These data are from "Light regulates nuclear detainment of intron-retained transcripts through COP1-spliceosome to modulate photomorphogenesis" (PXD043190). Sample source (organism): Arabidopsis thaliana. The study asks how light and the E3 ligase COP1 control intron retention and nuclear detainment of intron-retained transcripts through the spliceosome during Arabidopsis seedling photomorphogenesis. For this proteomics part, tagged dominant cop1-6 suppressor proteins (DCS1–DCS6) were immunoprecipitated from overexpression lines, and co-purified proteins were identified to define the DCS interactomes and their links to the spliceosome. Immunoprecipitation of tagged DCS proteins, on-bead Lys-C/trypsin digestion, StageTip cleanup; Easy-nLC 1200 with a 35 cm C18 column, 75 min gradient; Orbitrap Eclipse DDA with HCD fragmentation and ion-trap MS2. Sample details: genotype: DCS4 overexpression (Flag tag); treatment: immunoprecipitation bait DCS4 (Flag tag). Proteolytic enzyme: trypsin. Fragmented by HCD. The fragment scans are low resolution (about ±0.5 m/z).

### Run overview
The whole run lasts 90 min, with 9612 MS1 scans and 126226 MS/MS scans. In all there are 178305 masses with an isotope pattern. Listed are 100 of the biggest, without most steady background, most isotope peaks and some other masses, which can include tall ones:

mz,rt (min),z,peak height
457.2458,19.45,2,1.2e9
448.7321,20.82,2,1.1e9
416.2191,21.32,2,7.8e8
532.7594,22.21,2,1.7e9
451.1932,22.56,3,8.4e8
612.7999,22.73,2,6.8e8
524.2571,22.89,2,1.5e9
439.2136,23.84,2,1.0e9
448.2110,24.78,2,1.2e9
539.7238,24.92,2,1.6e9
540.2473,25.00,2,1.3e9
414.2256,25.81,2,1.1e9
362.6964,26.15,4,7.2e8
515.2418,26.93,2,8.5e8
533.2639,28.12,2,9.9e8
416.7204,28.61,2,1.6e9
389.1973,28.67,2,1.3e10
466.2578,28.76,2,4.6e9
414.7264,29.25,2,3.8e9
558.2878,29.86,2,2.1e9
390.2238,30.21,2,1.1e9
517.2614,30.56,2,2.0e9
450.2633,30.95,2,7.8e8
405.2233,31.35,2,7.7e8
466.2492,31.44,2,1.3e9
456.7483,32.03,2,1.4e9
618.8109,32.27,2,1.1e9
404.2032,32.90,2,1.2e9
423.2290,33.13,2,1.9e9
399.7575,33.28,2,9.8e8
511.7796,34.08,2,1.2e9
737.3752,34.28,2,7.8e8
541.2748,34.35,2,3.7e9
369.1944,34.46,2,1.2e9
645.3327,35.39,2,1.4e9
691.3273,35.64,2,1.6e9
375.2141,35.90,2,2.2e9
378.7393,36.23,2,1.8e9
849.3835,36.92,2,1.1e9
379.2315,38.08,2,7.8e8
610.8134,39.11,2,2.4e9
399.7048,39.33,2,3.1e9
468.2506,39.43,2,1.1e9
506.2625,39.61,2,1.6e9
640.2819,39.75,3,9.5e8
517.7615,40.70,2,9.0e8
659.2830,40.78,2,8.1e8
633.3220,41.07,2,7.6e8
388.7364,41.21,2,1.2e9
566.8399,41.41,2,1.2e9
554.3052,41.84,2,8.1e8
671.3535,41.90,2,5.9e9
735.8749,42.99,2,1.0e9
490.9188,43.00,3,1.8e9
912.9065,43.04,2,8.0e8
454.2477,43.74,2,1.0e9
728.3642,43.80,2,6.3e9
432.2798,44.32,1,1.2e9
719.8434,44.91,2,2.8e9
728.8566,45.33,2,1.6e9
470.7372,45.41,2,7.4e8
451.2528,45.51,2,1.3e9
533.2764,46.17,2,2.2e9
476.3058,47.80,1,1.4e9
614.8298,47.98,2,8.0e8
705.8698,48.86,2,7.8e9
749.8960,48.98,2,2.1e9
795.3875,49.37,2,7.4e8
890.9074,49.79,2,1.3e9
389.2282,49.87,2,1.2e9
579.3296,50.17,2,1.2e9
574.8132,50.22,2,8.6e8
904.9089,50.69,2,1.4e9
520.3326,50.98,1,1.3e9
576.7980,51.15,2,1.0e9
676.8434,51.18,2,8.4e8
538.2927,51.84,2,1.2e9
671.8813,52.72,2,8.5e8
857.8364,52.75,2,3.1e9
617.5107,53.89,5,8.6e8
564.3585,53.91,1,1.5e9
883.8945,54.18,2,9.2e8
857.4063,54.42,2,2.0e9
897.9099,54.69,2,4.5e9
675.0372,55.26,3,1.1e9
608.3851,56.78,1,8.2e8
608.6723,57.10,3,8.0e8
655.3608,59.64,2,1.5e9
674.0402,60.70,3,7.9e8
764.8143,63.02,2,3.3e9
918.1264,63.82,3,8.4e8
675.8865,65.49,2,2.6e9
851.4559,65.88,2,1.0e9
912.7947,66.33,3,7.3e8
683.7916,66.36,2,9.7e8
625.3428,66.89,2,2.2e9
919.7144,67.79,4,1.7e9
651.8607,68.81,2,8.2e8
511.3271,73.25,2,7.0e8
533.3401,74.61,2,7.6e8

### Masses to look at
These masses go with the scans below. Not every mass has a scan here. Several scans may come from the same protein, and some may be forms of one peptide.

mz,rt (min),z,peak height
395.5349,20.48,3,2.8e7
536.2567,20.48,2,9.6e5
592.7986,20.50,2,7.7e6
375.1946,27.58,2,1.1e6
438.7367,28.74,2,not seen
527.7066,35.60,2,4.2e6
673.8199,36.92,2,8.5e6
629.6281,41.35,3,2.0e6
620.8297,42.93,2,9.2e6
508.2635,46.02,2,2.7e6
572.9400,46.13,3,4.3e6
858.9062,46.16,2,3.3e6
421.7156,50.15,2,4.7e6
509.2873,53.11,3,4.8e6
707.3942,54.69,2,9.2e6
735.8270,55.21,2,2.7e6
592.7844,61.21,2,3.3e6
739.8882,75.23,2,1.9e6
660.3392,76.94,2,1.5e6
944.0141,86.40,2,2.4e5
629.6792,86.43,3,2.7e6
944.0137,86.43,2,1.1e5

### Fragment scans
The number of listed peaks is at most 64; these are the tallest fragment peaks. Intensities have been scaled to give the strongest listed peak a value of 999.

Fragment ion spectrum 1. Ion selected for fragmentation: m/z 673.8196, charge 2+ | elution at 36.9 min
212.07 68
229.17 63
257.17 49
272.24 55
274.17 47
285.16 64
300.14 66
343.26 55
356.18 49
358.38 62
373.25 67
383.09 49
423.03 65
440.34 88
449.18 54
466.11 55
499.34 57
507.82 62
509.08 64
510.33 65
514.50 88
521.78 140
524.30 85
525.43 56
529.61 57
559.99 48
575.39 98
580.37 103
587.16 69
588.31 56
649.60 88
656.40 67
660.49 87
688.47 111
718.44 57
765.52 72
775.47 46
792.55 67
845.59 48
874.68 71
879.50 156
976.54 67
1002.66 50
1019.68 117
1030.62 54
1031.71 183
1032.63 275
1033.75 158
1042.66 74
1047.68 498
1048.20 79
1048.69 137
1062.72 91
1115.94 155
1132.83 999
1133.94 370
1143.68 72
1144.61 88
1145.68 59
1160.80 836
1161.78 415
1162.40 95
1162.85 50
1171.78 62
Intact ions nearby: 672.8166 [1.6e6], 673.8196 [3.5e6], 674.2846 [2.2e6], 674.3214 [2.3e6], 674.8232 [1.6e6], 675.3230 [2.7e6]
Putative peptide: NNEDYRSPAIPA [0.99]
Source protein: Serine--glyoxylate aminotransferase (AGT1, Q56YA5)
Fragment ions:
212.07 68 unknown
229.17 63 b2
257.17 49 unknown
272.24 55 unknown
274.17 47 unknown
285.16 64 unknown
300.14 66 unknown
343.26 55 unknown
356.18 49 unknown
358.38 62 b3
373.25 67 unknown
383.09 49 unknown
423.03 65 unknown
440.34 88 b7^2
449.18 54 unknown
466.11 55 unknown
499.34 57 unknown
507.82 62 unknown
509.08 64 unknown
510.33 65 unknown
514.50 88 unknown
521.78 140 unknown
524.30 85 unknown
525.43 56 unknown
529.61 57 unknown
559.99 48 y10^2
575.39 98 unknown
580.37 103 unknown
587.16 69 unknown
588.31 56 unknown
649.60 88 unknown
656.40 67 unknown
660.49 87 unknown
688.47 111 unknown
718.44 57 unknown
765.52 72 unknown
775.47 46 b6-NH3
792.55 67 b6
845.59 48 unknown
874.68 71 y8
879.50 156 b7
976.54 67 b8
1002.66 50 unknown
1019.68 117 a9
1030.62 54 b9-NH3
1031.71 183 unknown
1032.63 275 unknown
1033.75 158 unknown
1042.66 74 unknown
1047.68 498 b9
1048.20 79 unknown
1048.69 137 unknown
1062.72 91 unknown
1115.94 155 unknown
1132.83 999 unknown
1133.94 370 unknown
1143.68 72 b10-NH3
1144.61 88 unknown
1145.68 59 unknown
1160.80 836 b10
1161.78 415 b10 M+1
1162.40 95 unknown
1162.85 50 unknown
1171.78 62 unknown

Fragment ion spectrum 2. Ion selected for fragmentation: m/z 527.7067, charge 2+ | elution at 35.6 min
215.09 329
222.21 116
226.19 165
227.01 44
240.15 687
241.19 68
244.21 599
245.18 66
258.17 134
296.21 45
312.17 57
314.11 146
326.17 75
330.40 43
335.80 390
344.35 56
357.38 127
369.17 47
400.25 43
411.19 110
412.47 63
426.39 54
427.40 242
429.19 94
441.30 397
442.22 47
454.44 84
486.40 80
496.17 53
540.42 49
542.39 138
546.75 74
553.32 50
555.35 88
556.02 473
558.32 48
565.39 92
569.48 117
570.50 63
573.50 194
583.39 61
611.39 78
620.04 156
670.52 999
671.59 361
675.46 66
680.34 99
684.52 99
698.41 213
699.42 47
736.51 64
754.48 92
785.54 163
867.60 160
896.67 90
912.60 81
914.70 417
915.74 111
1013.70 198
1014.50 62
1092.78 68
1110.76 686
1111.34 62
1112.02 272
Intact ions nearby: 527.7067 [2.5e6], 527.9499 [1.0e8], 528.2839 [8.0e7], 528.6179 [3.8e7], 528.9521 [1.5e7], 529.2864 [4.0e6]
Putative peptide: no reliable match

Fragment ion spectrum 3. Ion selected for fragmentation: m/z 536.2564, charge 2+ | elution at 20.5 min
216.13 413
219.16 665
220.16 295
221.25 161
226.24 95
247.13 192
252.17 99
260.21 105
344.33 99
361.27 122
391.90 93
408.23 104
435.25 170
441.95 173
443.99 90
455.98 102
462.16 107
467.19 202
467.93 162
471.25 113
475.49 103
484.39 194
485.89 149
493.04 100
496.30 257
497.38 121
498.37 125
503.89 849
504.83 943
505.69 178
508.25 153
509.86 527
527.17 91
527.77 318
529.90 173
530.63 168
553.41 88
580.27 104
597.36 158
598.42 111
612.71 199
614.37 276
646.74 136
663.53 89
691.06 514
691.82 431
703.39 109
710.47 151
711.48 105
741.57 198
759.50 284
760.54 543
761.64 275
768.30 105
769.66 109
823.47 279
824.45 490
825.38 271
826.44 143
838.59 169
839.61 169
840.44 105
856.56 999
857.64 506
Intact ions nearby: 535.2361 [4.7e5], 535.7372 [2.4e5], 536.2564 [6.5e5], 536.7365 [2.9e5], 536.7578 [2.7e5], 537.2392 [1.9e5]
Putative peptide: SQDENHTIK [0.99]
Source protein: Serine--glyoxylate aminotransferase (AGT1, Q56YA5)
Fragment ions:
216.13 413 b2
219.16 665 unknown
220.16 295 unknown
221.25 161 unknown
226.24 95 unknown
247.13 192 unknown
252.17 99 unknown
260.21 105 y2
344.33 99 y3-NH3
361.27 122 y3
391.90 93 unknown
408.23 104 unknown
435.25 170 unknown
441.95 173 unknown
443.99 90 unknown
455.98 102 unknown
462.16 107 unknown
467.19 202 unknown
467.93 162 unknown
471.25 113 unknown
475.49 103 unknown
484.39 194 unknown
485.89 149 unknown
493.04 100 y8^2
496.30 257 unknown
497.38 121 unknown
498.37 125 y4
503.89 849 unknown
504.83 943 unknown
505.69 178 unknown
508.25 153 unknown
509.86 527 unknown
527.17 91 unknown
527.77 318 unknown
529.90 173 unknown
530.63 168 unknown
553.41 88 unknown
580.27 104 unknown
597.36 158 unknown
598.42 111 unknown
612.71 199 unknown
614.37 276 unknown
646.74 136 unknown
663.53 89 unknown
691.06 514 unknown
691.82 431 unknown
703.39 109 unknown
710.47 151 unknown
711.48 105 unknown
741.57 198 y6
759.50 284 unknown
760.54 543 unknown
761.64 275 unknown
768.30 105 unknown
769.66 109 unknown
823.47 279 unknown
824.45 490 unknown
825.38 271 unknown
826.44 143 unknown
838.59 169 unknown
839.61 169 unknown
840.44 105 unknown
856.56 999 y7
857.64 506 y7 M+1

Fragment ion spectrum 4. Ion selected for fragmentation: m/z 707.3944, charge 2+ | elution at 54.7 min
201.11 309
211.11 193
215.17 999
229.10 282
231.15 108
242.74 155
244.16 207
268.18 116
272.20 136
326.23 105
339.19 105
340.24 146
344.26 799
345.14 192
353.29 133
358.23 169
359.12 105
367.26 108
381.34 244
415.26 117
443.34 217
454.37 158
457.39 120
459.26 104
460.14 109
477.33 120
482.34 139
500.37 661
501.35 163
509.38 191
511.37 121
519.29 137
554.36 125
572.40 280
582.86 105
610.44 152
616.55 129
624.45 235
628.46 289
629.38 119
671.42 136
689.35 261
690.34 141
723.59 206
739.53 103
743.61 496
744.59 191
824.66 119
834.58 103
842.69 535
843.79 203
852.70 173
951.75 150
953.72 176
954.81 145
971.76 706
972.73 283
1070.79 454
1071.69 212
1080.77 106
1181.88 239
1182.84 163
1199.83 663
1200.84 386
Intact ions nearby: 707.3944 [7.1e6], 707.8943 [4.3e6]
Putative peptide: TIEVEVDKPLGLT [0.99]
Source protein: Rubredoxin family protein (AN1_LOCUS22495, A0A5S9Y595)
Fragment ions:
201.11 309 unknown
211.11 193 unknown
215.17 999 b2
229.10 282 unknown
231.15 108 unknown
242.74 155 unknown
244.16 207 unknown
268.18 116 unknown
272.20 136 y3-H2O
326.23 105 b3-H2O
339.19 105 unknown
340.24 146 unknown
344.26 799 b3
345.14 192 unknown
353.29 133 unknown
358.23 169 unknown
359.12 105 unknown
367.26 108 unknown
381.34 244 unknown
415.26 117 a4
443.34 217 b4
454.37 158 unknown
457.39 120 unknown
459.26 104 unknown
460.14 109 unknown
477.33 120 unknown
482.34 139 y5-H2O
500.37 661 y5
501.35 163 y5 M+1
509.38 191 unknown
511.37 121 unknown
519.29 137 unknown
554.36 125 b5-H2O
572.40 280 b5
582.86 105 unknown
610.44 152 unknown
616.55 129 unknown
624.45 235 unknown
628.46 289 y6
629.38 119 y6 M+1
671.42 136 b6
689.35 261 unknown
690.34 141 unknown
723.59 206 unknown
739.53 103 unknown
743.61 496 y7
744.59 191 y7 M+1
824.66 119 y8-H2O
834.58 103 unknown
842.69 535 y8
843.79 203 y8 M+1
852.70 173 unknown
951.75 150 unknown
953.72 176 unknown
954.81 145 unknown
971.76 706 y9
972.73 283 y9 M+1
1070.79 454 y10
1071.69 212 y10 M+1
1080.77 106 unknown
1181.88 239 b11
1182.84 163 b11 M+1
1199.83 663 y11
1200.84 386 y11 M+1

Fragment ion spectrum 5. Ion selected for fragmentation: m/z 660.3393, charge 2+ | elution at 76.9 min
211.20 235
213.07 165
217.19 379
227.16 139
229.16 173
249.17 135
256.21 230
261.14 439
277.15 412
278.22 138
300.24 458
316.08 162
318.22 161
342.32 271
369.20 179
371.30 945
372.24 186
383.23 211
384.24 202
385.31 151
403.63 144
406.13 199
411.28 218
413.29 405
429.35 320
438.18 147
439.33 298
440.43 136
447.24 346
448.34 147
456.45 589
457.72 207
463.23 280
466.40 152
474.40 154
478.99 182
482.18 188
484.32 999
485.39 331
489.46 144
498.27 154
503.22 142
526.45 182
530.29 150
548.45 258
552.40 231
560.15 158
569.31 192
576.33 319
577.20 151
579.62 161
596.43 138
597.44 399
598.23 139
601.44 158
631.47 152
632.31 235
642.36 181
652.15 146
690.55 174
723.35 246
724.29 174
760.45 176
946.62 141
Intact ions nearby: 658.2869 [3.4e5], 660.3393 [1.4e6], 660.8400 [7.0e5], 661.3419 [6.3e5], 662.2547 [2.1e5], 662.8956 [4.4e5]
Putative peptide: AALDLIFEEGLE [0.99]
Source protein: Serine--glyoxylate aminotransferase (AGT1, Q56YA5)
Fragment ions:
211.20 235 unknown
213.07 165 unknown
217.19 379 unknown
227.16 139 unknown
229.16 173 unknown
249.17 135 unknown
256.21 230 b3
261.14 439 y2
277.15 412 unknown
278.22 138 unknown
300.24 458 y3-H2O
316.08 162 unknown
318.22 161 y3
342.32 271 unknown
369.20 179 unknown
371.30 945 b4
372.24 186 b4 M+1
383.23 211 unknown
384.24 202 unknown
385.31 151 unknown
403.63 144 unknown
406.13 199 unknown
411.28 218 unknown
413.29 405 unknown
429.35 320 unknown
438.18 147 unknown
439.33 298 unknown
440.43 136 unknown
447.24 346 y4
448.34 147 unknown
456.45 589 unknown
457.72 207 unknown
463.23 280 unknown
466.40 152 b5-H2O
474.40 154 unknown
478.99 182 unknown
482.18 188 unknown
484.32 999 b5
485.39 331 b5 M+1
489.46 144 unknown
498.27 154 unknown
503.22 142 unknown
526.45 182 unknown
530.29 150 unknown
548.45 258 unknown
552.40 231 unknown
560.15 158 unknown
569.31 192 unknown
576.33 319 y5
577.20 151 y5 M+1
579.62 161 unknown
596.43 138 unknown
597.44 399 b6
598.23 139 unknown
601.44 158 unknown
631.47 152 unknown
632.31 235 unknown
642.36 181 unknown
652.15 146 unknown
690.55 174 unknown
723.35 246 y6
724.29 174 unknown
760.45 176 unknown
946.62 141 unknown

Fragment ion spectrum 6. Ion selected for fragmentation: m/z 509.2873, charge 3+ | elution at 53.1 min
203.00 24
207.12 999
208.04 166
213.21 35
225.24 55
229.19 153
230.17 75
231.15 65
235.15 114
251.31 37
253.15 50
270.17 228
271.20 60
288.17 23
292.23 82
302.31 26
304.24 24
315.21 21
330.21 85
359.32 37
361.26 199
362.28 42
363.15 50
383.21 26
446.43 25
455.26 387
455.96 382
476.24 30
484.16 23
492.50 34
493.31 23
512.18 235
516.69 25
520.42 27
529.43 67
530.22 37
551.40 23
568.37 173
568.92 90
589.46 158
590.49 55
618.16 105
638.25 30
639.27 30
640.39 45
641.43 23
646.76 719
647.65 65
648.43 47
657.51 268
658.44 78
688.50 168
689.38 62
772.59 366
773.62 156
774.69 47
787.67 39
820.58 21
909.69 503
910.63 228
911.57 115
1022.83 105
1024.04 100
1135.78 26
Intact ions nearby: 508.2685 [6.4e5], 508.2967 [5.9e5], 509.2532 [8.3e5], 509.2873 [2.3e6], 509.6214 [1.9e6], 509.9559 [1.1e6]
Putative peptide: SFGVLIHDQGIALR [0.99]
Source protein: 2-Cys peroxiredoxin BAS1, chloroplastic (BAS1, Q96291)
Fragment ions:
203.00 24 unknown
207.12 999 a2
208.04 166 unknown
213.21 35 unknown
225.24 55 unknown
229.19 153 unknown
230.17 75 unknown
231.15 65 unknown
235.15 114 b2
251.31 37 unknown
253.15 50 unknown
270.17 228 y2-H2O
271.20 60 unknown
288.17 23 y2
292.23 82 b3
302.31 26 unknown
304.24 24 unknown
315.21 21 unknown
330.21 85 unknown
359.32 37 y3
361.26 199 unknown
362.28 42 unknown
363.15 50 unknown
383.21 26 unknown
446.43 25 unknown
455.26 387 y8^2
455.96 382 unknown
476.24 30 unknown
484.16 23 unknown
492.50 34 unknown
493.31 23 unknown
512.18 235 y9^2
516.69 25 unknown
520.42 27 unknown
529.43 67 y5
530.22 37 unknown
551.40 23 unknown
568.37 173 y10^2
568.92 90 unknown
589.46 158 a6
590.49 55 unknown
618.16 105 y11^2
638.25 30 unknown
639.27 30 unknown
640.39 45 unknown
641.43 23 unknown
646.76 719 y12^2
647.65 65 unknown
648.43 47 unknown
657.51 268 y6
658.44 78 y6 M+1
688.50 168 unknown
689.38 62 unknown
772.59 366 y7
773.62 156 y7 M+1
774.69 47 unknown
787.67 39 unknown
820.58 21 unknown
909.69 503 y8
910.63 228 y8 M+1
911.57 115 unknown
1022.83 105 y9
1024.04 100 unknown
1135.78 26 y10

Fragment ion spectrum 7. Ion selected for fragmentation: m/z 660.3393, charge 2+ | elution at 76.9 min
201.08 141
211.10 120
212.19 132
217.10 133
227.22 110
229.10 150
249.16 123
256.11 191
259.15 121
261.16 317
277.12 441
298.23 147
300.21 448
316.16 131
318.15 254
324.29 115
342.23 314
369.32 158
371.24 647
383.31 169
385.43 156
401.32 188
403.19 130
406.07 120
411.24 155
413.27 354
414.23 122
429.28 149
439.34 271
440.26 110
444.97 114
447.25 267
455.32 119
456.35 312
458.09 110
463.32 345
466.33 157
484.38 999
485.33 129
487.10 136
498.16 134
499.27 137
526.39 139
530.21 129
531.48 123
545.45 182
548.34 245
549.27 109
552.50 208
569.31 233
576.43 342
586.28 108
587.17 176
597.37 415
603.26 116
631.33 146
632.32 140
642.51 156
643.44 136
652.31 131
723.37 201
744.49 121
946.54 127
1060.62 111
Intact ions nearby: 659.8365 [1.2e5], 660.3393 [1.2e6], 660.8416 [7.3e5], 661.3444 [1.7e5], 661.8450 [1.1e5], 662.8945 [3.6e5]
Same precursor as scan 5 and at about the same time. Recurring here: scan 5's b4, b5, b6, y2, y3, y4, y5 and y6.
Putative peptide: AALDLIFEEGLE [0.99]
Source protein: Serine--glyoxylate aminotransferase (AGT1, Q56YA5)
Fragment ions:
201.08 141 unknown
211.10 120 unknown
212.19 132 unknown
217.10 133 unknown
227.22 110 unknown
229.10 150 unknown
249.16 123 unknown
256.11 191 b3
259.15 121 unknown
261.16 317 y2
277.12 441 unknown
298.23 147 unknown
300.21 448 y3-H2O
316.16 131 unknown
318.15 254 y3
324.29 115 unknown
342.23 314 unknown
369.32 158 unknown
371.24 647 b4
383.31 169 unknown
385.43 156 unknown
401.32 188 unknown
403.19 130 unknown
406.07 120 unknown
411.24 155 unknown
413.27 354 unknown
414.23 122 unknown
429.28 149 unknown
439.34 271 unknown
440.26 110 unknown
444.97 114 unknown
447.25 267 y4
455.32 119 unknown
456.35 312 a5
458.09 110 unknown
463.32 345 unknown
466.33 157 b5-H2O
484.38 999 b5
485.33 129 b5 M+1
487.10 136 unknown
498.16 134 unknown
499.27 137 unknown
526.39 139 unknown
530.21 129 unknown
531.48 123 unknown
545.45 182 unknown
548.34 245 unknown
549.27 109 unknown
552.50 208 unknown
569.31 233 unknown
576.43 342 y5
586.28 108 unknown
587.17 176 unknown
597.37 415 b6
603.26 116 unknown
631.33 146 unknown
632.32 140 unknown
642.51 156 unknown
643.44 136 unknown
652.31 131 unknown
723.37 201 y6
744.49 121 b7
946.54 127 unknown
1060.62 111 unknown

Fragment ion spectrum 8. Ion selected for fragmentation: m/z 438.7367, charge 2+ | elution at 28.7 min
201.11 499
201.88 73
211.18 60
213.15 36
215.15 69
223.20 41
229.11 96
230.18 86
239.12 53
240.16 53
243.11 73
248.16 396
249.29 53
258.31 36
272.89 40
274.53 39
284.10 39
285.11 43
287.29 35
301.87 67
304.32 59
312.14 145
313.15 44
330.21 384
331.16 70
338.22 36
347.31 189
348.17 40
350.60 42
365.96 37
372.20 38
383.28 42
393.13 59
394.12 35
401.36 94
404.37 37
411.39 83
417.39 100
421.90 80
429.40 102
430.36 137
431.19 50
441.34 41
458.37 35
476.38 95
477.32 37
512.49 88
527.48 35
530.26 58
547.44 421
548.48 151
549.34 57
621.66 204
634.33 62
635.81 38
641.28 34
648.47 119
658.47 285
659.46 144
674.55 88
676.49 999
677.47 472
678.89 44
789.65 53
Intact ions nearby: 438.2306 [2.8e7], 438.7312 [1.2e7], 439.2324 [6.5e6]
Putative peptide: SLEAEVTK [0.99]
Source protein: AtTam37 zinc finger domain-containing protein (Q9FN40)
Fragment ions:
201.11 499 b2
201.88 73 unknown
211.18 60 unknown
213.15 36 unknown
215.15 69 unknown
223.20 41 unknown
229.11 96 unknown
230.18 86 unknown
239.12 53 unknown
240.16 53 unknown
243.11 73 unknown
248.16 396 y2
249.29 53 unknown
258.31 36 unknown
272.89 40 unknown
274.53 39 unknown
284.10 39 unknown
285.11 43 unknown
287.29 35 unknown
301.87 67 unknown
304.32 59 unknown
312.14 145 b3-H2O
313.15 44 unknown
330.21 384 b3
331.16 70 unknown
338.22 36 unknown
347.31 189 y3
348.17 40 unknown
350.60 42 unknown
365.96 37 unknown
372.20 38 unknown
383.28 42 b4-H2O
393.13 59 unknown
394.12 35 unknown
401.36 94 b4
404.37 37 unknown
411.39 83 unknown
417.39 100 unknown
421.90 80 unknown
429.40 102 unknown
430.36 137 unknown
431.19 50 unknown
441.34 41 unknown
458.37 35 y4-H2O
476.38 95 y4
477.32 37 y4 M+1
512.49 88 unknown
527.48 35 unknown
530.26 58 b5
547.44 421 y5
548.48 151 y5 M+1
549.34 57 unknown
621.66 204 unknown
634.33 62 unknown
635.81 38 unknown
641.28 34 unknown
648.47 119 unknown
658.47 285 y6-H2O
659.46 144 unknown
674.55 88 unknown
676.49 999 y6
677.47 472 y6 M+1
678.89 44 unknown
789.65 53 unknown

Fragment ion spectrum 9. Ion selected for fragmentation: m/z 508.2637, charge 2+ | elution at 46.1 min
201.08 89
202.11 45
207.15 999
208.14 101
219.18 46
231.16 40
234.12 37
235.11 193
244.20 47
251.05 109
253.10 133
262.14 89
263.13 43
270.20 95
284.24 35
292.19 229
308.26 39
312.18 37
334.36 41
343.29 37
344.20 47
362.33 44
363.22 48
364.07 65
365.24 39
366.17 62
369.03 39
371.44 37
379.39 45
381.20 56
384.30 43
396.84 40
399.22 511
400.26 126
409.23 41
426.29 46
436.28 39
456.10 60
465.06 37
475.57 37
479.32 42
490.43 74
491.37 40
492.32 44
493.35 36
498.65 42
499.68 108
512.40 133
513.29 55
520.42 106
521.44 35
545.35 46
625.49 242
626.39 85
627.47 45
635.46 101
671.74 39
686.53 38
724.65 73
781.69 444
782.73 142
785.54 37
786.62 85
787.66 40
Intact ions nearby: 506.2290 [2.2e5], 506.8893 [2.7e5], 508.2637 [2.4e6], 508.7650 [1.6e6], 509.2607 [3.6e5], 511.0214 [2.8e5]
Relative to scan 6, the neutral mass is about 510.33 Da lighter. Recurring here: that scan's b2 and b3. Shifted by that mass: that scan's y7 to 262.14 (y2 here), y8 to 399.22 (y3 here), y9 to 512.40 (y4 here), y10 to 625.49 (y5 here).
Putative peptide: SFGVLIHDQ [0.99]
Source protein: 2-Cys peroxiredoxin BAS1, chloroplastic (BAS1, Q96291)
Fragment ions:
201.08 89 unknown
202.11 45 unknown
207.15 999 a2
208.14 101 unknown
219.18 46 unknown
231.16 40 unknown
234.12 37 unknown
235.11 193 b2
244.20 47 y2-H2O
251.05 109 unknown
253.10 133 unknown
262.14 89 y2
263.13 43 unknown
270.20 95 unknown
284.24 35 unknown
292.19 229 b3
308.26 39 unknown
312.18 37 unknown
334.36 41 unknown
343.29 37 unknown
344.20 47 unknown
362.33 44 unknown
363.22 48 unknown
364.07 65 unknown
365.24 39 unknown
366.17 62 unknown
369.03 39 unknown
371.44 37 unknown
379.39 45 unknown
381.20 56 y3-H2O
384.30 43 unknown
396.84 40 unknown
399.22 511 y3
400.26 126 y3 M+1
409.23 41 unknown
426.29 46 unknown
436.28 39 unknown
456.10 60 unknown
465.06 37 unknown
475.57 37 unknown
479.32 42 unknown
490.43 74 unknown
491.37 40 unknown
492.32 44 unknown
493.35 36 unknown
498.65 42 unknown
499.68 108 parent-H2O^2
512.40 133 y4
513.29 55 y4 M+1
520.42 106 unknown
521.44 35 unknown
545.35 46 unknown
625.49 242 y5
626.39 85 y5 M+1
627.47 45 unknown
635.46 101 unknown
671.74 39 unknown
686.53 38 unknown
724.65 73 unknown
781.69 444 y7
782.73 142 y7 M+1
785.54 37 unknown
786.62 85 unknown
787.66 40 unknown

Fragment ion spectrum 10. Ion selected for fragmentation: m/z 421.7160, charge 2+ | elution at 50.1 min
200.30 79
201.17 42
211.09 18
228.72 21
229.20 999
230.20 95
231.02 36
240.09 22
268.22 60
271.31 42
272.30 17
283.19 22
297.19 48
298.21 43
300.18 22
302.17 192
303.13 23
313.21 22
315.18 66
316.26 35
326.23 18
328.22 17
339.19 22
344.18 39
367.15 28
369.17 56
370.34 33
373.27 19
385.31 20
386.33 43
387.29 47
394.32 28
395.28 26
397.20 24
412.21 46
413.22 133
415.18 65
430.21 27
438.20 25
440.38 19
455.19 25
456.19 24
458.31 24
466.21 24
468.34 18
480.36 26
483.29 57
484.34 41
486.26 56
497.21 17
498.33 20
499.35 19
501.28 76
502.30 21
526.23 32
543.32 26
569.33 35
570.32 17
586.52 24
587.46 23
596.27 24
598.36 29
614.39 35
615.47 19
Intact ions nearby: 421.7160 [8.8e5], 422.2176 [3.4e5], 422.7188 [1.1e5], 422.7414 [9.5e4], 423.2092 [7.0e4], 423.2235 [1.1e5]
Putative peptide: AQADDLPL [0.95]
Source protein: 2-Cys peroxiredoxin BAS1, chloroplastic (BAS1, Q96291) (or a close relative)
Fragment ions:
200.30 79 b2
201.17 42 unknown
211.09 18 unknown
228.72 21 unknown
229.20 999 y2
230.20 95 unknown
231.02 36 unknown
240.09 22 unknown
268.22 60 unknown
271.31 42 b3
272.30 17 unknown
283.19 22 unknown
297.19 48 unknown
298.21 43 unknown
300.18 22 unknown
302.17 192 unknown
303.13 23 unknown
313.21 22 unknown
315.18 66 unknown
316.26 35 unknown
326.23 18 unknown
328.22 17 unknown
339.19 22 unknown
344.18 39 unknown
367.15 28 unknown
369.17 56 unknown
370.34 33 unknown
373.27 19 unknown
385.31 20 unknown
386.33 43 b4
387.29 47 unknown
394.32 28 unknown
395.28 26 unknown
397.20 24 unknown
412.21 46 unknown
413.22 133 unknown
415.18 65 unknown
430.21 27 unknown
438.20 25 unknown
440.38 19 unknown
455.19 25 unknown
456.19 24 unknown
458.31 24 unknown
466.21 24 unknown
468.34 18 unknown
480.36 26 unknown
483.29 57 b5-H2O
484.34 41 unknown
486.26 56 unknown
497.21 17 unknown
498.33 20 unknown
499.35 19 unknown
501.28 76 b5
502.30 21 b5 M+1
526.23 32 unknown
543.32 26 unknown
569.33 35 unknown
570.32 17 unknown
586.52 24 unknown
587.46 23 unknown
596.27 24 unknown
598.36 29 unknown
614.39 35 b6
615.47 19 b6 M+1

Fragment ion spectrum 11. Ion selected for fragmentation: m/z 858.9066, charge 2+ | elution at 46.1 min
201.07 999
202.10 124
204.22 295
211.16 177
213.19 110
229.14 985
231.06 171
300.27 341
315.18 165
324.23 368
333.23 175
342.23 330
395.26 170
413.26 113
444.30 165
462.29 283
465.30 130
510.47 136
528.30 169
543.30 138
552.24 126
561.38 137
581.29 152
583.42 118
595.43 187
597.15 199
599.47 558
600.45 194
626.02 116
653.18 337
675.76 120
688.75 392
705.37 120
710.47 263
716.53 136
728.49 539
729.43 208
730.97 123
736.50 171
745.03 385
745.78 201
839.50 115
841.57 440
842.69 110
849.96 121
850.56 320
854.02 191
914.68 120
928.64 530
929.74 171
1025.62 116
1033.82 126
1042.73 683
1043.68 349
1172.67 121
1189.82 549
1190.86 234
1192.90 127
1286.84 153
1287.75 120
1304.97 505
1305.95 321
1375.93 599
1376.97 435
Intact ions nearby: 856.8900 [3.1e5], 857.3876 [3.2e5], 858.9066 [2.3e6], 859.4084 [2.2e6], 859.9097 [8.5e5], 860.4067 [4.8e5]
Putative peptide: EVLADFNSIEHEEGK [0.99]
Source protein: Galactolipid galactosyltransferase SFR2, chloroplastic (SFR2, Q93Y07)
Fragment ions:
201.07 999 a2
202.10 124 unknown
204.22 295 y2
211.16 177 b2-H2O
213.19 110 unknown
229.14 985 b2
231.06 171 unknown
300.27 341 unknown
315.18 165 unknown
324.23 368 b3-H2O
333.23 175 y3
342.23 330 b3
395.26 170 b4-H2O
413.26 113 b4
444.30 165 y4-H2O
462.29 283 y4
465.30 130 unknown
510.47 136 b5-H2O
528.30 169 b5
543.30 138 unknown
552.24 126 unknown
561.38 137 unknown
581.29 152 unknown
583.42 118 unknown
595.43 187 y10^2
597.15 199 unknown
599.47 558 y5
600.45 194 y5 M+1
626.02 116 unknown
653.18 337 y11^2
675.76 120 unknown
688.75 392 y12^2
705.37 120 unknown
710.47 263 y6-H2O
716.53 136 unknown
728.49 539 y6
729.43 208 y6 M+1
730.97 123 unknown
736.50 171 unknown
745.03 385 y13^2
745.78 201 unknown
839.50 115 unknown
841.57 440 y7
842.69 110 y7 M+1
849.96 121 parent-H2O^2
850.56 320 unknown
854.02 191 unknown
914.68 120 unknown
928.64 530 y8
929.74 171 y8 M+1
1025.62 116 y9-NH3
1033.82 126 unknown
1042.73 683 y9
1043.68 349 y9 M+1
1172.67 121 y10-NH3
1189.82 549 y10
1190.86 234 y10 M+1
1192.90 127 unknown
1286.84 153 unknown
1287.75 120 unknown
1304.97 505 y11
1305.95 321 y11 M+1
1375.93 599 y12
1376.97 435 y12 M+1

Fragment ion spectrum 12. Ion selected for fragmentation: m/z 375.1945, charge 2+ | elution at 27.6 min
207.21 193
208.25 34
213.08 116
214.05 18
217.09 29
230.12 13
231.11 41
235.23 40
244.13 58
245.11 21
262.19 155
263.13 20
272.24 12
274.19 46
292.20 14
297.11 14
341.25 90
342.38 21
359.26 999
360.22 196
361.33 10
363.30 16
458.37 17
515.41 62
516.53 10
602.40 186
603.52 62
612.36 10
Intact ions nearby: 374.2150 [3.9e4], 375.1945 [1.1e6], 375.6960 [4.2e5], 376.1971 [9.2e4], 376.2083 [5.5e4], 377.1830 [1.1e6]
Putative peptide: FSVGPKD [0.55]; alternatively FSGVPKD [0.40]
The peaks leave doubt about the order of one residue pair.
Source protein: rRNA (cytosine-C(5))-methyltransferase NOP2C (NOP2C, Q84MA1), if the peptide is right
Fragment ions (top candidate):
207.21 193 a2
208.25 34 unknown
213.08 116 unknown
214.05 18 unknown
217.09 29 b2-H2O
230.12 13 unknown
231.11 41 unknown
235.23 40 b2
244.13 58 y2-H2O
245.11 21 unknown
262.19 155 y2
263.13 20 unknown
272.24 12 unknown
274.19 46 unknown
292.20 14 unknown
297.11 14 unknown
341.25 90 y3-H2O
342.38 21 unknown
359.26 999 y3
360.22 196 y3 M+1
361.33 10 unknown
363.30 16 unknown
458.37 17 unknown
515.41 62 y5
516.53 10 y5 M+1
602.40 186 y6
603.52 62 y6 M+1
612.36 10 unknown

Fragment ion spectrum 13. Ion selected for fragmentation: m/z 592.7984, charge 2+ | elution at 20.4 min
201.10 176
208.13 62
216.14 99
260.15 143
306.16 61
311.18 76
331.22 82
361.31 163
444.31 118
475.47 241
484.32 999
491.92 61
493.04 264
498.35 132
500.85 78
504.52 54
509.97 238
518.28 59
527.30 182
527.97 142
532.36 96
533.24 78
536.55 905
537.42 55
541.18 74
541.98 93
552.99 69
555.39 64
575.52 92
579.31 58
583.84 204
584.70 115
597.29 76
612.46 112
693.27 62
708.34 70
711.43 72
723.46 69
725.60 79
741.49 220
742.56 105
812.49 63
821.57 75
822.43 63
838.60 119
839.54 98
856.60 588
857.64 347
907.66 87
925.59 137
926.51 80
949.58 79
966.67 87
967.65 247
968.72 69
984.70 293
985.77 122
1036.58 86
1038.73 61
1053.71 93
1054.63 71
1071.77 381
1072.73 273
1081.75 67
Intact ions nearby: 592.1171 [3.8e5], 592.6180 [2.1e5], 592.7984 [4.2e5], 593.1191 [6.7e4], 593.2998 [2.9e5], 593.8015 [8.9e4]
Relative to scan 3, this peptide measures about 113.08 Da heavier. The two peak together, so the shorter may have broken off the longer in the ion source. Shared peaks include that scan's y2, y3, y4, y6, y7 and y8^2.
Putative peptide: LSQDENHTIK [0.99]
Source protein: Serine--glyoxylate aminotransferase (AGT1, Q56YA5)
Fragment ions:
201.10 176 b2
208.13 62 unknown
216.14 99 unknown
260.15 143 y2
306.16 61 unknown
311.18 76 b3-H2O
331.22 82 unknown
361.31 163 y3
444.31 118 b4
475.47 241 unknown
484.32 999 unknown
491.92 61 unknown
493.04 264 y8^2
498.35 132 y4
500.85 78 unknown
504.52 54 unknown
509.97 238 unknown
518.28 59 unknown
527.30 182 unknown
527.97 142 unknown
532.36 96 unknown
533.24 78 unknown
536.55 905 y9^2
537.42 55 unknown
541.18 74 unknown
541.98 93 unknown
552.99 69 unknown
555.39 64 b5-H2O
575.52 92 unknown
579.31 58 unknown
583.84 204 parent-H2O^2
584.70 115 unknown
597.29 76 unknown
612.46 112 y5
693.27 62 unknown
708.34 70 unknown
711.43 72 unknown
723.46 69 y6-H2O
725.60 79 unknown
741.49 220 y6
742.56 105 y6 M+1
812.49 63 unknown
821.57 75 unknown
822.43 63 unknown
838.60 119 unknown
839.54 98 unknown
856.60 588 y7
857.64 347 y7 M+1
907.66 87 unknown
925.59 137 b8
926.51 80 b8 M+1
949.58 79 unknown
966.67 87 unknown
967.65 247 unknown
968.72 69 unknown
984.70 293 y8
985.77 122 y8 M+1
1036.58 86 unknown
1038.73 61 b9
1053.71 93 unknown
1054.63 71 unknown
1071.77 381 y9
1072.73 273 y9 M+1
1081.75 67 unknown

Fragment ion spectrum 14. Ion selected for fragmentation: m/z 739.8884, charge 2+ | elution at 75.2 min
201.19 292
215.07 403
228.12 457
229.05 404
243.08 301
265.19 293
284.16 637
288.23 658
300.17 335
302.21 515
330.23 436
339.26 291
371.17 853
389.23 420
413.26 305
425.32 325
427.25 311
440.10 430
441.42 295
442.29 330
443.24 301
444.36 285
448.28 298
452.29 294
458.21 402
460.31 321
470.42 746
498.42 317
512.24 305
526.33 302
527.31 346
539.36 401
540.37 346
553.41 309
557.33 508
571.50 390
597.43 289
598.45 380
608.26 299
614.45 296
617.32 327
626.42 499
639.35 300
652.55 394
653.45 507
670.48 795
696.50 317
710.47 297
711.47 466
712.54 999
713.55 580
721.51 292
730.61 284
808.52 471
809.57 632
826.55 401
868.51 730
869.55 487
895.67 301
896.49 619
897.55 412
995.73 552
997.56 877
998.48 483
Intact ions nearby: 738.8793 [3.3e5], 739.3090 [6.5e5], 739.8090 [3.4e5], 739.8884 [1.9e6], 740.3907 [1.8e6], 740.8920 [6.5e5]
Putative peptide: LNTEVLGVSVDSVF [0.55]
Source protein: 2-Cys peroxiredoxin BAS1, chloroplastic (BAS1, Q96291) (or a close relative), if the peptide is right
Fragment ions:
201.19 292 unknown
215.07 403 unknown
228.12 457 b2
229.05 404 unknown
243.08 301 unknown
265.19 293 y2
284.16 637 unknown
288.23 658 unknown
300.17 335 unknown
302.21 515 unknown
330.23 436 unknown
339.26 291 unknown
371.17 853 unknown
389.23 420 unknown
413.26 305 unknown
425.32 325 unknown
427.25 311 unknown
440.10 430 unknown
441.42 295 b4-NH3
442.29 330 unknown
443.24 301 unknown
444.36 285 unknown
448.28 298 unknown
452.29 294 unknown
458.21 402 b4
460.31 321 unknown
470.42 746 unknown
498.42 317 unknown
512.24 305 unknown
526.33 302 unknown
527.31 346 unknown
539.36 401 b5-H2O
540.37 346 unknown
553.41 309 unknown
557.33 508 b5
571.50 390 unknown
597.43 289 unknown
598.45 380 unknown
608.26 299 unknown
614.45 296 unknown
617.32 327 unknown
626.42 499 unknown
639.35 300 unknown
652.55 394 unknown
653.45 507 y6
670.48 795 b6
696.50 317 unknown
710.47 297 b7-NH3
711.47 466 unknown
712.54 999 unknown
713.55 580 unknown
721.51 292 unknown
730.61 284 unknown
808.52 471 unknown
809.57 632 y8
826.55 401 b8
868.51 730 unknown
869.55 487 unknown
895.67 301 unknown
896.49 619 unknown
897.55 412 unknown
995.73 552 unknown
997.56 877 unknown
998.48 483 unknown

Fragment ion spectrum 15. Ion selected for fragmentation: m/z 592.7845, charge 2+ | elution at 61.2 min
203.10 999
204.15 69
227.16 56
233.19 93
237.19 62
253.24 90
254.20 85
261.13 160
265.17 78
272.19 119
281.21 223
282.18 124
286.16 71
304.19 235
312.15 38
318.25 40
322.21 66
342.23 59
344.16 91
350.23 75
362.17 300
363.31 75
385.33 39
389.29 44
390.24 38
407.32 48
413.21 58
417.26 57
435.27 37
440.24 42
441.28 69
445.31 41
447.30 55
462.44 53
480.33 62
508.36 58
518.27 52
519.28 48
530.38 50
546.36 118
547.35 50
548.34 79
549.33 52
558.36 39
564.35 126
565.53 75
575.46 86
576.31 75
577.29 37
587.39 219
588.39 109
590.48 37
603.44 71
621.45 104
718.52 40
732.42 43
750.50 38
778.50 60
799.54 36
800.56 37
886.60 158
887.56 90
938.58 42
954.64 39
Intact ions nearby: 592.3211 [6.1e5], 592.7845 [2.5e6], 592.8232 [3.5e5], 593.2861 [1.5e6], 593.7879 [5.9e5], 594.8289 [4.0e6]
Putative peptide: LGTYWPYTPS [0.99]
Source protein: Serine--glyoxylate aminotransferase (AGT1, Q56YA5)
Fragment ions:
203.10 999 y2
204.15 69 unknown
227.16 56 unknown
233.19 93 unknown
237.19 62 unknown
253.24 90 unknown
254.20 85 unknown
261.13 160 unknown
265.17 78 unknown
272.19 119 b3
281.21 223 unknown
282.18 124 unknown
286.16 71 y3-H2O
304.19 235 y3
312.15 38 unknown
318.25 40 unknown
322.21 66 unknown
342.23 59 unknown
344.16 91 unknown
350.23 75 unknown
362.17 300 unknown
363.31 75 unknown
385.33 39 unknown
389.29 44 unknown
390.24 38 unknown
407.32 48 a4
413.21 58 unknown
417.26 57 b4-H2O
435.27 37 b4
440.24 42 unknown
441.28 69 unknown
445.31 41 unknown
447.30 55 unknown
462.44 53 unknown
480.33 62 unknown
508.36 58 unknown
518.27 52 unknown
519.28 48 unknown
530.38 50 unknown
546.36 118 y5-H2O
547.35 50 y5-H2O M+1
548.34 79 unknown
549.33 52 unknown
558.36 39 unknown
564.35 126 y5
565.53 75 unknown
575.46 86 unknown
576.31 75 unknown
577.29 37 unknown
587.39 219 unknown
588.39 109 unknown
590.48 37 unknown
603.44 71 unknown
621.45 104 b5
718.52 40 b6
732.42 43 y6-H2O
750.50 38 unknown
778.50 60 unknown
799.54 36 unknown
800.56 37 unknown
886.60 158 unknown
887.56 90 unknown
938.58 42 unknown
954.64 39 unknown

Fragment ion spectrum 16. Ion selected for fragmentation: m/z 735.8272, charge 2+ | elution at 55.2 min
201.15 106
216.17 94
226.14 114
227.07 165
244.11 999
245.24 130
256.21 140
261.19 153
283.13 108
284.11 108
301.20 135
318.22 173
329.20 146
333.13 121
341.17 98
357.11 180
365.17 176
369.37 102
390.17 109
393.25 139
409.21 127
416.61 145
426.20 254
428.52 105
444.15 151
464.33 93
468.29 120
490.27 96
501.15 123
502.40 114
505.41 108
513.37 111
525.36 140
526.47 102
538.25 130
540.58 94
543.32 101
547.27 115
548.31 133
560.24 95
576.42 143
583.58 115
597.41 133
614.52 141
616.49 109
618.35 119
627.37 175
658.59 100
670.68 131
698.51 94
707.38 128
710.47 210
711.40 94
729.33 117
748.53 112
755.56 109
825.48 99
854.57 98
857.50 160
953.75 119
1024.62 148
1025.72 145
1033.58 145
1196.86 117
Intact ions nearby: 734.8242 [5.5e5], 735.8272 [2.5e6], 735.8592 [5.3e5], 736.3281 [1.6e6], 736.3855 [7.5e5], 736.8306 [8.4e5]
Putative peptide: DQISVAFGDGYGNQ [0.99]
Source protein: Embryo-specific protein ATS3B (ATS3B, Q6NPM5)
Fragment ions:
201.15 106 unknown
216.17 94 a2
226.14 114 b2-H2O
227.07 165 b2-NH3
244.11 999 b2
245.24 130 unknown
256.21 140 unknown
261.19 153 y2
283.13 108 unknown
284.11 108 unknown
301.20 135 y3-NH3
318.22 173 y3
329.20 146 a3
333.13 121 unknown
341.17 98 unknown
357.11 180 b3
365.17 176 unknown
369.37 102 unknown
390.17 109 unknown
393.25 139 unknown
409.21 127 unknown
416.61 145 unknown
426.20 254 b4-H2O
428.52 105 unknown
444.15 151 b4
464.33 93 unknown
468.29 120 unknown
490.27 96 unknown
501.15 123 unknown
502.40 114 unknown
505.41 108 unknown
513.37 111 unknown
525.36 140 b5-H2O
526.47 102 unknown
538.25 130 y5
540.58 94 unknown
543.32 101 b5
547.27 115 unknown
548.31 133 unknown
560.24 95 unknown
576.42 143 unknown
583.58 115 unknown
597.41 133 b6-NH3
614.52 141 b6
616.49 109 unknown
618.35 119 unknown
627.37 175 unknown
658.59 100 unknown
670.68 131 unknown
698.51 94 unknown
707.38 128 unknown
710.47 210 y7
711.40 94 y7 M+1
729.33 117 unknown
748.53 112 unknown
755.56 109 unknown
825.48 99 unknown
854.57 98 unknown
857.50 160 y8
953.75 119 unknown
1024.62 148 unknown
1025.72 145 unknown
1033.58 145 unknown
1196.86 117 unknown

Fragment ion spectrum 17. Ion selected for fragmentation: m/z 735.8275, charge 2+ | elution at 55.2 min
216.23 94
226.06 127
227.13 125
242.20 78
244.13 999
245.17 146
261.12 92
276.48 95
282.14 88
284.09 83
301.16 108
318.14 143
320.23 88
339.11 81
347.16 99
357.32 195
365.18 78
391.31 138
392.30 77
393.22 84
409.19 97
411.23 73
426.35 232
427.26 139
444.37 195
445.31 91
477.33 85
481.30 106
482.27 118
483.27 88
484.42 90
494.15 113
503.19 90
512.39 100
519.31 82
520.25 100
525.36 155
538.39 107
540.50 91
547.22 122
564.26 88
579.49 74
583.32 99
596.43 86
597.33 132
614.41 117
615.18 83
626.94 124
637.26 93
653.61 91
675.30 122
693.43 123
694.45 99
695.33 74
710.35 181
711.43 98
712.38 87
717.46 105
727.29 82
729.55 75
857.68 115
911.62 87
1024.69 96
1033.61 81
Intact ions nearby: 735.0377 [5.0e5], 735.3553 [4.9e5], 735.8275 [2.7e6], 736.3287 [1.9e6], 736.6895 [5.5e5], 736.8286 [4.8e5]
The same precursor as scan 16 and at about the same time. Shared peaks include scan 16's b2, b3, b4, b6, y2, y3, y5 and y7.
Putative peptide: DQISVAFGDGYGNQ [0.99]
Source protein: Embryo-specific protein ATS3B (ATS3B, Q6NPM5)
Fragment ions:
216.23 94 a2
226.06 127 b2-H2O
227.13 125 unknown
242.20 78 unknown
244.13 999 b2
245.17 146 unknown
261.12 92 y2
276.48 95 unknown
282.14 88 unknown
284.09 83 unknown
301.16 108 y3-NH3
318.14 143 y3
320.23 88 unknown
339.11 81 b3-H2O
347.16 99 unknown
357.32 195 b3
365.18 78 unknown
391.31 138 unknown
392.30 77 unknown
393.22 84 unknown
409.19 97 unknown
411.23 73 unknown
426.35 232 b4-H2O
427.26 139 unknown
444.37 195 b4
445.31 91 unknown
477.33 85 unknown
481.30 106 y4
482.27 118 unknown
483.27 88 unknown
484.42 90 unknown
494.15 113 unknown
503.19 90 unknown
512.39 100 unknown
519.31 82 unknown
520.25 100 y5-H2O
525.36 155 b5-H2O
538.39 107 y5
540.50 91 unknown
547.22 122 unknown
564.26 88 unknown
579.49 74 unknown
583.32 99 unknown
596.43 86 b6-H2O
597.33 132 b6-NH3
614.41 117 b6
615.18 83 unknown
626.94 124 unknown
637.26 93 unknown
653.61 91 unknown
675.30 122 unknown
693.43 123 unknown
694.45 99 unknown
695.33 74 unknown
710.35 181 y7
711.43 98 y7 M+1
712.38 87 unknown
717.46 105 unknown
727.29 82 unknown
729.55 75 unknown
857.68 115 unknown
911.62 87 unknown
1024.69 96 unknown
1033.61 81 unknown

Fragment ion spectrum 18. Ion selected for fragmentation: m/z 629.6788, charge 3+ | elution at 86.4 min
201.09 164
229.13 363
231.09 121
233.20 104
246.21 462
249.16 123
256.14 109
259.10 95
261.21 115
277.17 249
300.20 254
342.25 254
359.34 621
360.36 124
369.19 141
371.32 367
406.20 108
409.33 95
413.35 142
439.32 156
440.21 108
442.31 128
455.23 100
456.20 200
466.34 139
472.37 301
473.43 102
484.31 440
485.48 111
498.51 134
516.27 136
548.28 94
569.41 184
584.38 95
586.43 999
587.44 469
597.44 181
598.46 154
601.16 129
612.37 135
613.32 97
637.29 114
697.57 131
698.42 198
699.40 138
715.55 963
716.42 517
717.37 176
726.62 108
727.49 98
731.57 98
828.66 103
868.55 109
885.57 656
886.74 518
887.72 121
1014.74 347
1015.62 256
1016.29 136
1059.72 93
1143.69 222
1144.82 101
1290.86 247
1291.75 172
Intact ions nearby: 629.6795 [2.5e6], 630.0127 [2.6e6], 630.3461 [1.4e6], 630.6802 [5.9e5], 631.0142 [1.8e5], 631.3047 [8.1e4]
Against scan 5, this peptide measures about 567.35 Da heavier. Shared peaks include scan 5's b3, b4, b5 and b6. Shifted by that mass: scan 5's y2 to 828.66 (y7 here), y3 to 885.57 (y8 here), y4 to 1014.74 (y9 here), y5 to 1143.69 (y10 here), y6 to 1290.86 (y11 here).
Putative peptide: AALDLIFEEGLENIIAR [0.99]
Source protein: Serine--glyoxylate aminotransferase (AGT1, Q56YA5)
Fragment ions:
201.09 164 unknown
229.13 363 unknown
231.09 121 unknown
233.20 104 unknown
246.21 462 y2
249.16 123 unknown
256.14 109 b3
259.10 95 unknown
261.21 115 unknown
277.17 249 unknown
300.20 254 unknown
342.25 254 y3-NH3
359.34 621 y3
360.36 124 y3 M+1
369.19 141 unknown
371.32 367 b4
406.20 108 unknown
409.33 95 unknown
413.35 142 unknown
439.32 156 unknown
440.21 108 unknown
442.31 128 unknown
455.23 100 unknown
456.20 200 unknown
466.34 139 b5-H2O
472.37 301 y4
473.43 102 y4 M+1
484.31 440 b5
485.48 111 b5 M+1
498.51 134 unknown
516.27 136 unknown
548.28 94 unknown
569.41 184 y5-NH3 or a6
584.38 95 unknown
586.43 999 y5
587.44 469 y5 M+1
597.44 181 b6
598.46 154 unknown
601.16 129 unknown
612.37 135 unknown
613.32 97 unknown
637.29 114 unknown
697.57 131 unknown
698.42 198 y6-NH3
699.40 138 unknown
715.55 963 y6
716.42 517 y6 M+1
717.37 176 unknown
726.62 108 unknown
727.49 98 unknown
731.57 98 unknown
828.66 103 y7
868.55 109 y8-NH3
885.57 656 y8
886.74 518 unknown
887.72 121 unknown
1014.74 347 y9
1015.62 256 y9 M+1
1016.29 136 unknown
1059.72 93 b10
1143.69 222 y10
1144.82 101 y10 M+1
1290.86 247 y11
1291.75 172 y11 M+1

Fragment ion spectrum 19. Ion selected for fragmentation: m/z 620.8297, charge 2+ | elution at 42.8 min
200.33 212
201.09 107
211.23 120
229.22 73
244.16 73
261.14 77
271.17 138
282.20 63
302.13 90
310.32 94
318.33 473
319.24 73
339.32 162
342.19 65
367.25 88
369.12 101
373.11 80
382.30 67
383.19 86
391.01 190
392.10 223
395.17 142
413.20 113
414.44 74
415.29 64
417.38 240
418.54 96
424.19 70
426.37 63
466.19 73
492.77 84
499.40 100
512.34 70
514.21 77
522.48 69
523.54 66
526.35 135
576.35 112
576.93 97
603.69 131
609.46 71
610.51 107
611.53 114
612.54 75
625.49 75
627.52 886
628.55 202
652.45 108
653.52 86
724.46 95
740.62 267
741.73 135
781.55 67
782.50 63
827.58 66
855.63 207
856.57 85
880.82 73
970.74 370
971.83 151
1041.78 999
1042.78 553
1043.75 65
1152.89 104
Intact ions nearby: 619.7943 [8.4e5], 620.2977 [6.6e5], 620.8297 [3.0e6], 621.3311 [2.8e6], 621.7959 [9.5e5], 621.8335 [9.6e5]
Relative to scan 10, the neutral mass is about 398.23 Da heavier. Recurring here: scan 10's b2 and b3. Moved by the same mass: scan 10's y2 to 627.52 (y6 here).
Putative peptide: AQADDLPLVGNK [0.99]
Source protein: 2-Cys peroxiredoxin BAS1, chloroplastic (BAS1, Q96291) (or a close relative)
Fragment ions:
200.33 212 b2
201.09 107 unknown
211.23 120 unknown
229.22 73 unknown
244.16 73 unknown
261.14 77 unknown
271.17 138 b3
282.20 63 unknown
302.13 90 unknown
310.32 94 unknown
318.33 473 y3
319.24 73 unknown
339.32 162 unknown
342.19 65 unknown
367.25 88 unknown
369.12 101 unknown
373.11 80 unknown
382.30 67 unknown
383.19 86 unknown
391.01 190 unknown
392.10 223 unknown
395.17 142 unknown
413.20 113 unknown
414.44 74 unknown
415.29 64 unknown
417.38 240 y4
418.54 96 unknown
424.19 70 unknown
426.37 63 unknown
466.19 73 unknown
492.77 84 unknown
499.40 100 unknown
512.34 70 unknown
514.21 77 unknown
522.48 69 unknown
523.54 66 unknown
526.35 135 unknown
576.35 112 unknown
576.93 97 unknown
603.69 131 unknown
609.46 71 y6-H2O
610.51 107 y6-NH3
611.53 114 unknown
612.54 75 unknown
625.49 75 unknown
627.52 886 y6
628.55 202 y6 M+1
652.45 108 unknown
653.52 86 unknown
724.46 95 unknown
740.62 267 y7
741.73 135 y7 M+1
781.55 67 unknown
782.50 63 unknown
827.58 66 unknown
855.63 207 y8
856.57 85 y8 M+1
880.82 73 unknown
970.74 370 y9
971.83 151 y9 M+1
1041.78 999 y10
1042.78 553 y10 M+1
1043.75 65 unknown
1152.89 104 unknown

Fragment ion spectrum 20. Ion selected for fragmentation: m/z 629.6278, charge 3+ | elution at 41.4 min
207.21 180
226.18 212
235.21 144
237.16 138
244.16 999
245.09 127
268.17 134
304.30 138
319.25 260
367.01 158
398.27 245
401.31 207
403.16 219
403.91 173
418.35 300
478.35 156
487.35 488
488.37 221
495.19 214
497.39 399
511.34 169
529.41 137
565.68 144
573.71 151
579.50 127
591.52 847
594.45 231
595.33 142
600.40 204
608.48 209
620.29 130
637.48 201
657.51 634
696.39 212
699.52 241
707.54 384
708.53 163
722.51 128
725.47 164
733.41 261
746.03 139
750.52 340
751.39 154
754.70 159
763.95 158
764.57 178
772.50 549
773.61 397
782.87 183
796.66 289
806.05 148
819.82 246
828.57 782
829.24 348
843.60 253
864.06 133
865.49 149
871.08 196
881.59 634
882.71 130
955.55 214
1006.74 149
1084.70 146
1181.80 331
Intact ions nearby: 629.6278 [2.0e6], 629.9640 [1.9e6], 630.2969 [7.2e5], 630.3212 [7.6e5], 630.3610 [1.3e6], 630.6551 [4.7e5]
Putative peptide: GVDNHNLMYADGLDKPQ [0.99]
Source protein: Galactolipid galactosyltransferase SFR2, chloroplastic (SFR2, Q93Y07)
Fragment ions:
207.21 180 unknown
226.18 212 unknown
235.21 144 unknown
237.16 138 unknown
244.16 999 y2 or a3
245.09 127 unknown
268.17 134 unknown
304.30 138 unknown
319.25 260 b6^2
367.01 158 unknown
398.27 245 unknown
401.31 207 unknown
403.16 219 unknown
403.91 173 unknown
418.35 300 unknown
478.35 156 unknown
487.35 488 y4
488.37 221 unknown
495.19 214 unknown
497.39 399 unknown
511.34 169 unknown
529.41 137 unknown
565.68 144 unknown
573.71 151 unknown
579.50 127 unknown
591.52 847 unknown
594.45 231 unknown
595.33 142 unknown
600.40 204 y5
608.48 209 unknown
620.29 130 unknown
637.48 201 b6
657.51 634 y6
696.39 212 unknown
699.52 241 unknown
707.54 384 unknown
708.53 163 unknown
722.51 128 a7
725.47 164 unknown
733.41 261 unknown
746.03 139 unknown
750.52 340 b7
751.39 154 b7 M+1
754.70 159 unknown
763.95 158 unknown
764.57 178 unknown
772.50 549 y7
773.61 397 unknown
782.87 183 unknown
796.66 289 unknown
806.05 148 unknown
819.82 246 unknown
828.57 782 unknown
829.24 348 unknown
843.60 253 y8
864.06 133 unknown
865.49 149 unknown
871.08 196 b16^2
881.59 634 b8
882.71 130 b8 M+1
955.55 214 unknown
1006.74 149 y9
1084.70 146 unknown
1181.80 331 unknown

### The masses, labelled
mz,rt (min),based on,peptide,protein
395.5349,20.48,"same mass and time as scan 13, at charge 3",LSQDENHTIK,AGT1
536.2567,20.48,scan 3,SQDENHTIK,AGT1
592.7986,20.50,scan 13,LSQDENHTIK,AGT1
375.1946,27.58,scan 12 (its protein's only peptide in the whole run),FSVGPKD (uncertain),"NOP2C, if the peptide is right (rests on one peptide)"
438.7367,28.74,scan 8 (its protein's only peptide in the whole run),SLEAEVTK,AtTam37 zinc finger domain-containing protein (Q9FN40) (rests on one peptide)
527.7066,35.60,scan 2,not assigned,-
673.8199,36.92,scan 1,NNEDYRSPAIPA,AGT1
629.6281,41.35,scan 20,GVDNHNLMYADGLDKPQ,SFR2
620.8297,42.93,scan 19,AQADDLPLVGNK,BAS1 (or a close relative)
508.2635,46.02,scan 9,SFGVLIHDQ,BAS1
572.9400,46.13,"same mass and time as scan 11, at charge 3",EVLADFNSIEHEEGK,SFR2
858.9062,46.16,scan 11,EVLADFNSIEHEEGK,SFR2
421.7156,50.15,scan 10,AQADDLPL,BAS1 (or a close relative)
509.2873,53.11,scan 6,SFGVLIHDQGIALR,BAS1
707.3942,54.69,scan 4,TIEVEVDKPLGLT,Rubredoxin family protein (A0A5S9Y595)
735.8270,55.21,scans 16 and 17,DQISVAFGDGYGNQ,ATS3B
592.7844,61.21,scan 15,LGTYWPYTPS,AGT1
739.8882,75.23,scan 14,LNTEVLGVSVDSVF (uncertain),"BAS1 (or a close relative), if the peptide is right"
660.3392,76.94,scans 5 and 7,AALDLIFEEGLE,AGT1
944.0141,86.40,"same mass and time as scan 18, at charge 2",AALDLIFEEGLENIIAR,AGT1
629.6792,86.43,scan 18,AALDLIFEEGLENIIAR,AGT1
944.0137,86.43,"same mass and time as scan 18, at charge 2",AALDLIFEEGLENIIAR,AGT1

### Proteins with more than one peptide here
- Scans 1, 3, 5, 7, 13, 15 and 18: 6 peptides of Serine--glyoxylate aminotransferase (AGT1, Q56YA5). These scans cover residues 31-42, 130-139, 243-252 and 261-277 of its 401 residues.
- Scans 6, 9, 10 and 19: 4 peptides of 2-Cys peroxiredoxin BAS1, chloroplastic (BAS1, Q96291). These scans cover residues 67-78 and 182-195 of its 266 residues. 2 of the peptides could also come from a close relative. Scan 14 may belong here too.
- Scans 11 and 20: 2 peptides of Galactolipid galactosyltransferase SFR2, chloroplastic (SFR2, Q93Y07). These scans cover residues 46-60 and 541-557 of its 622 residues.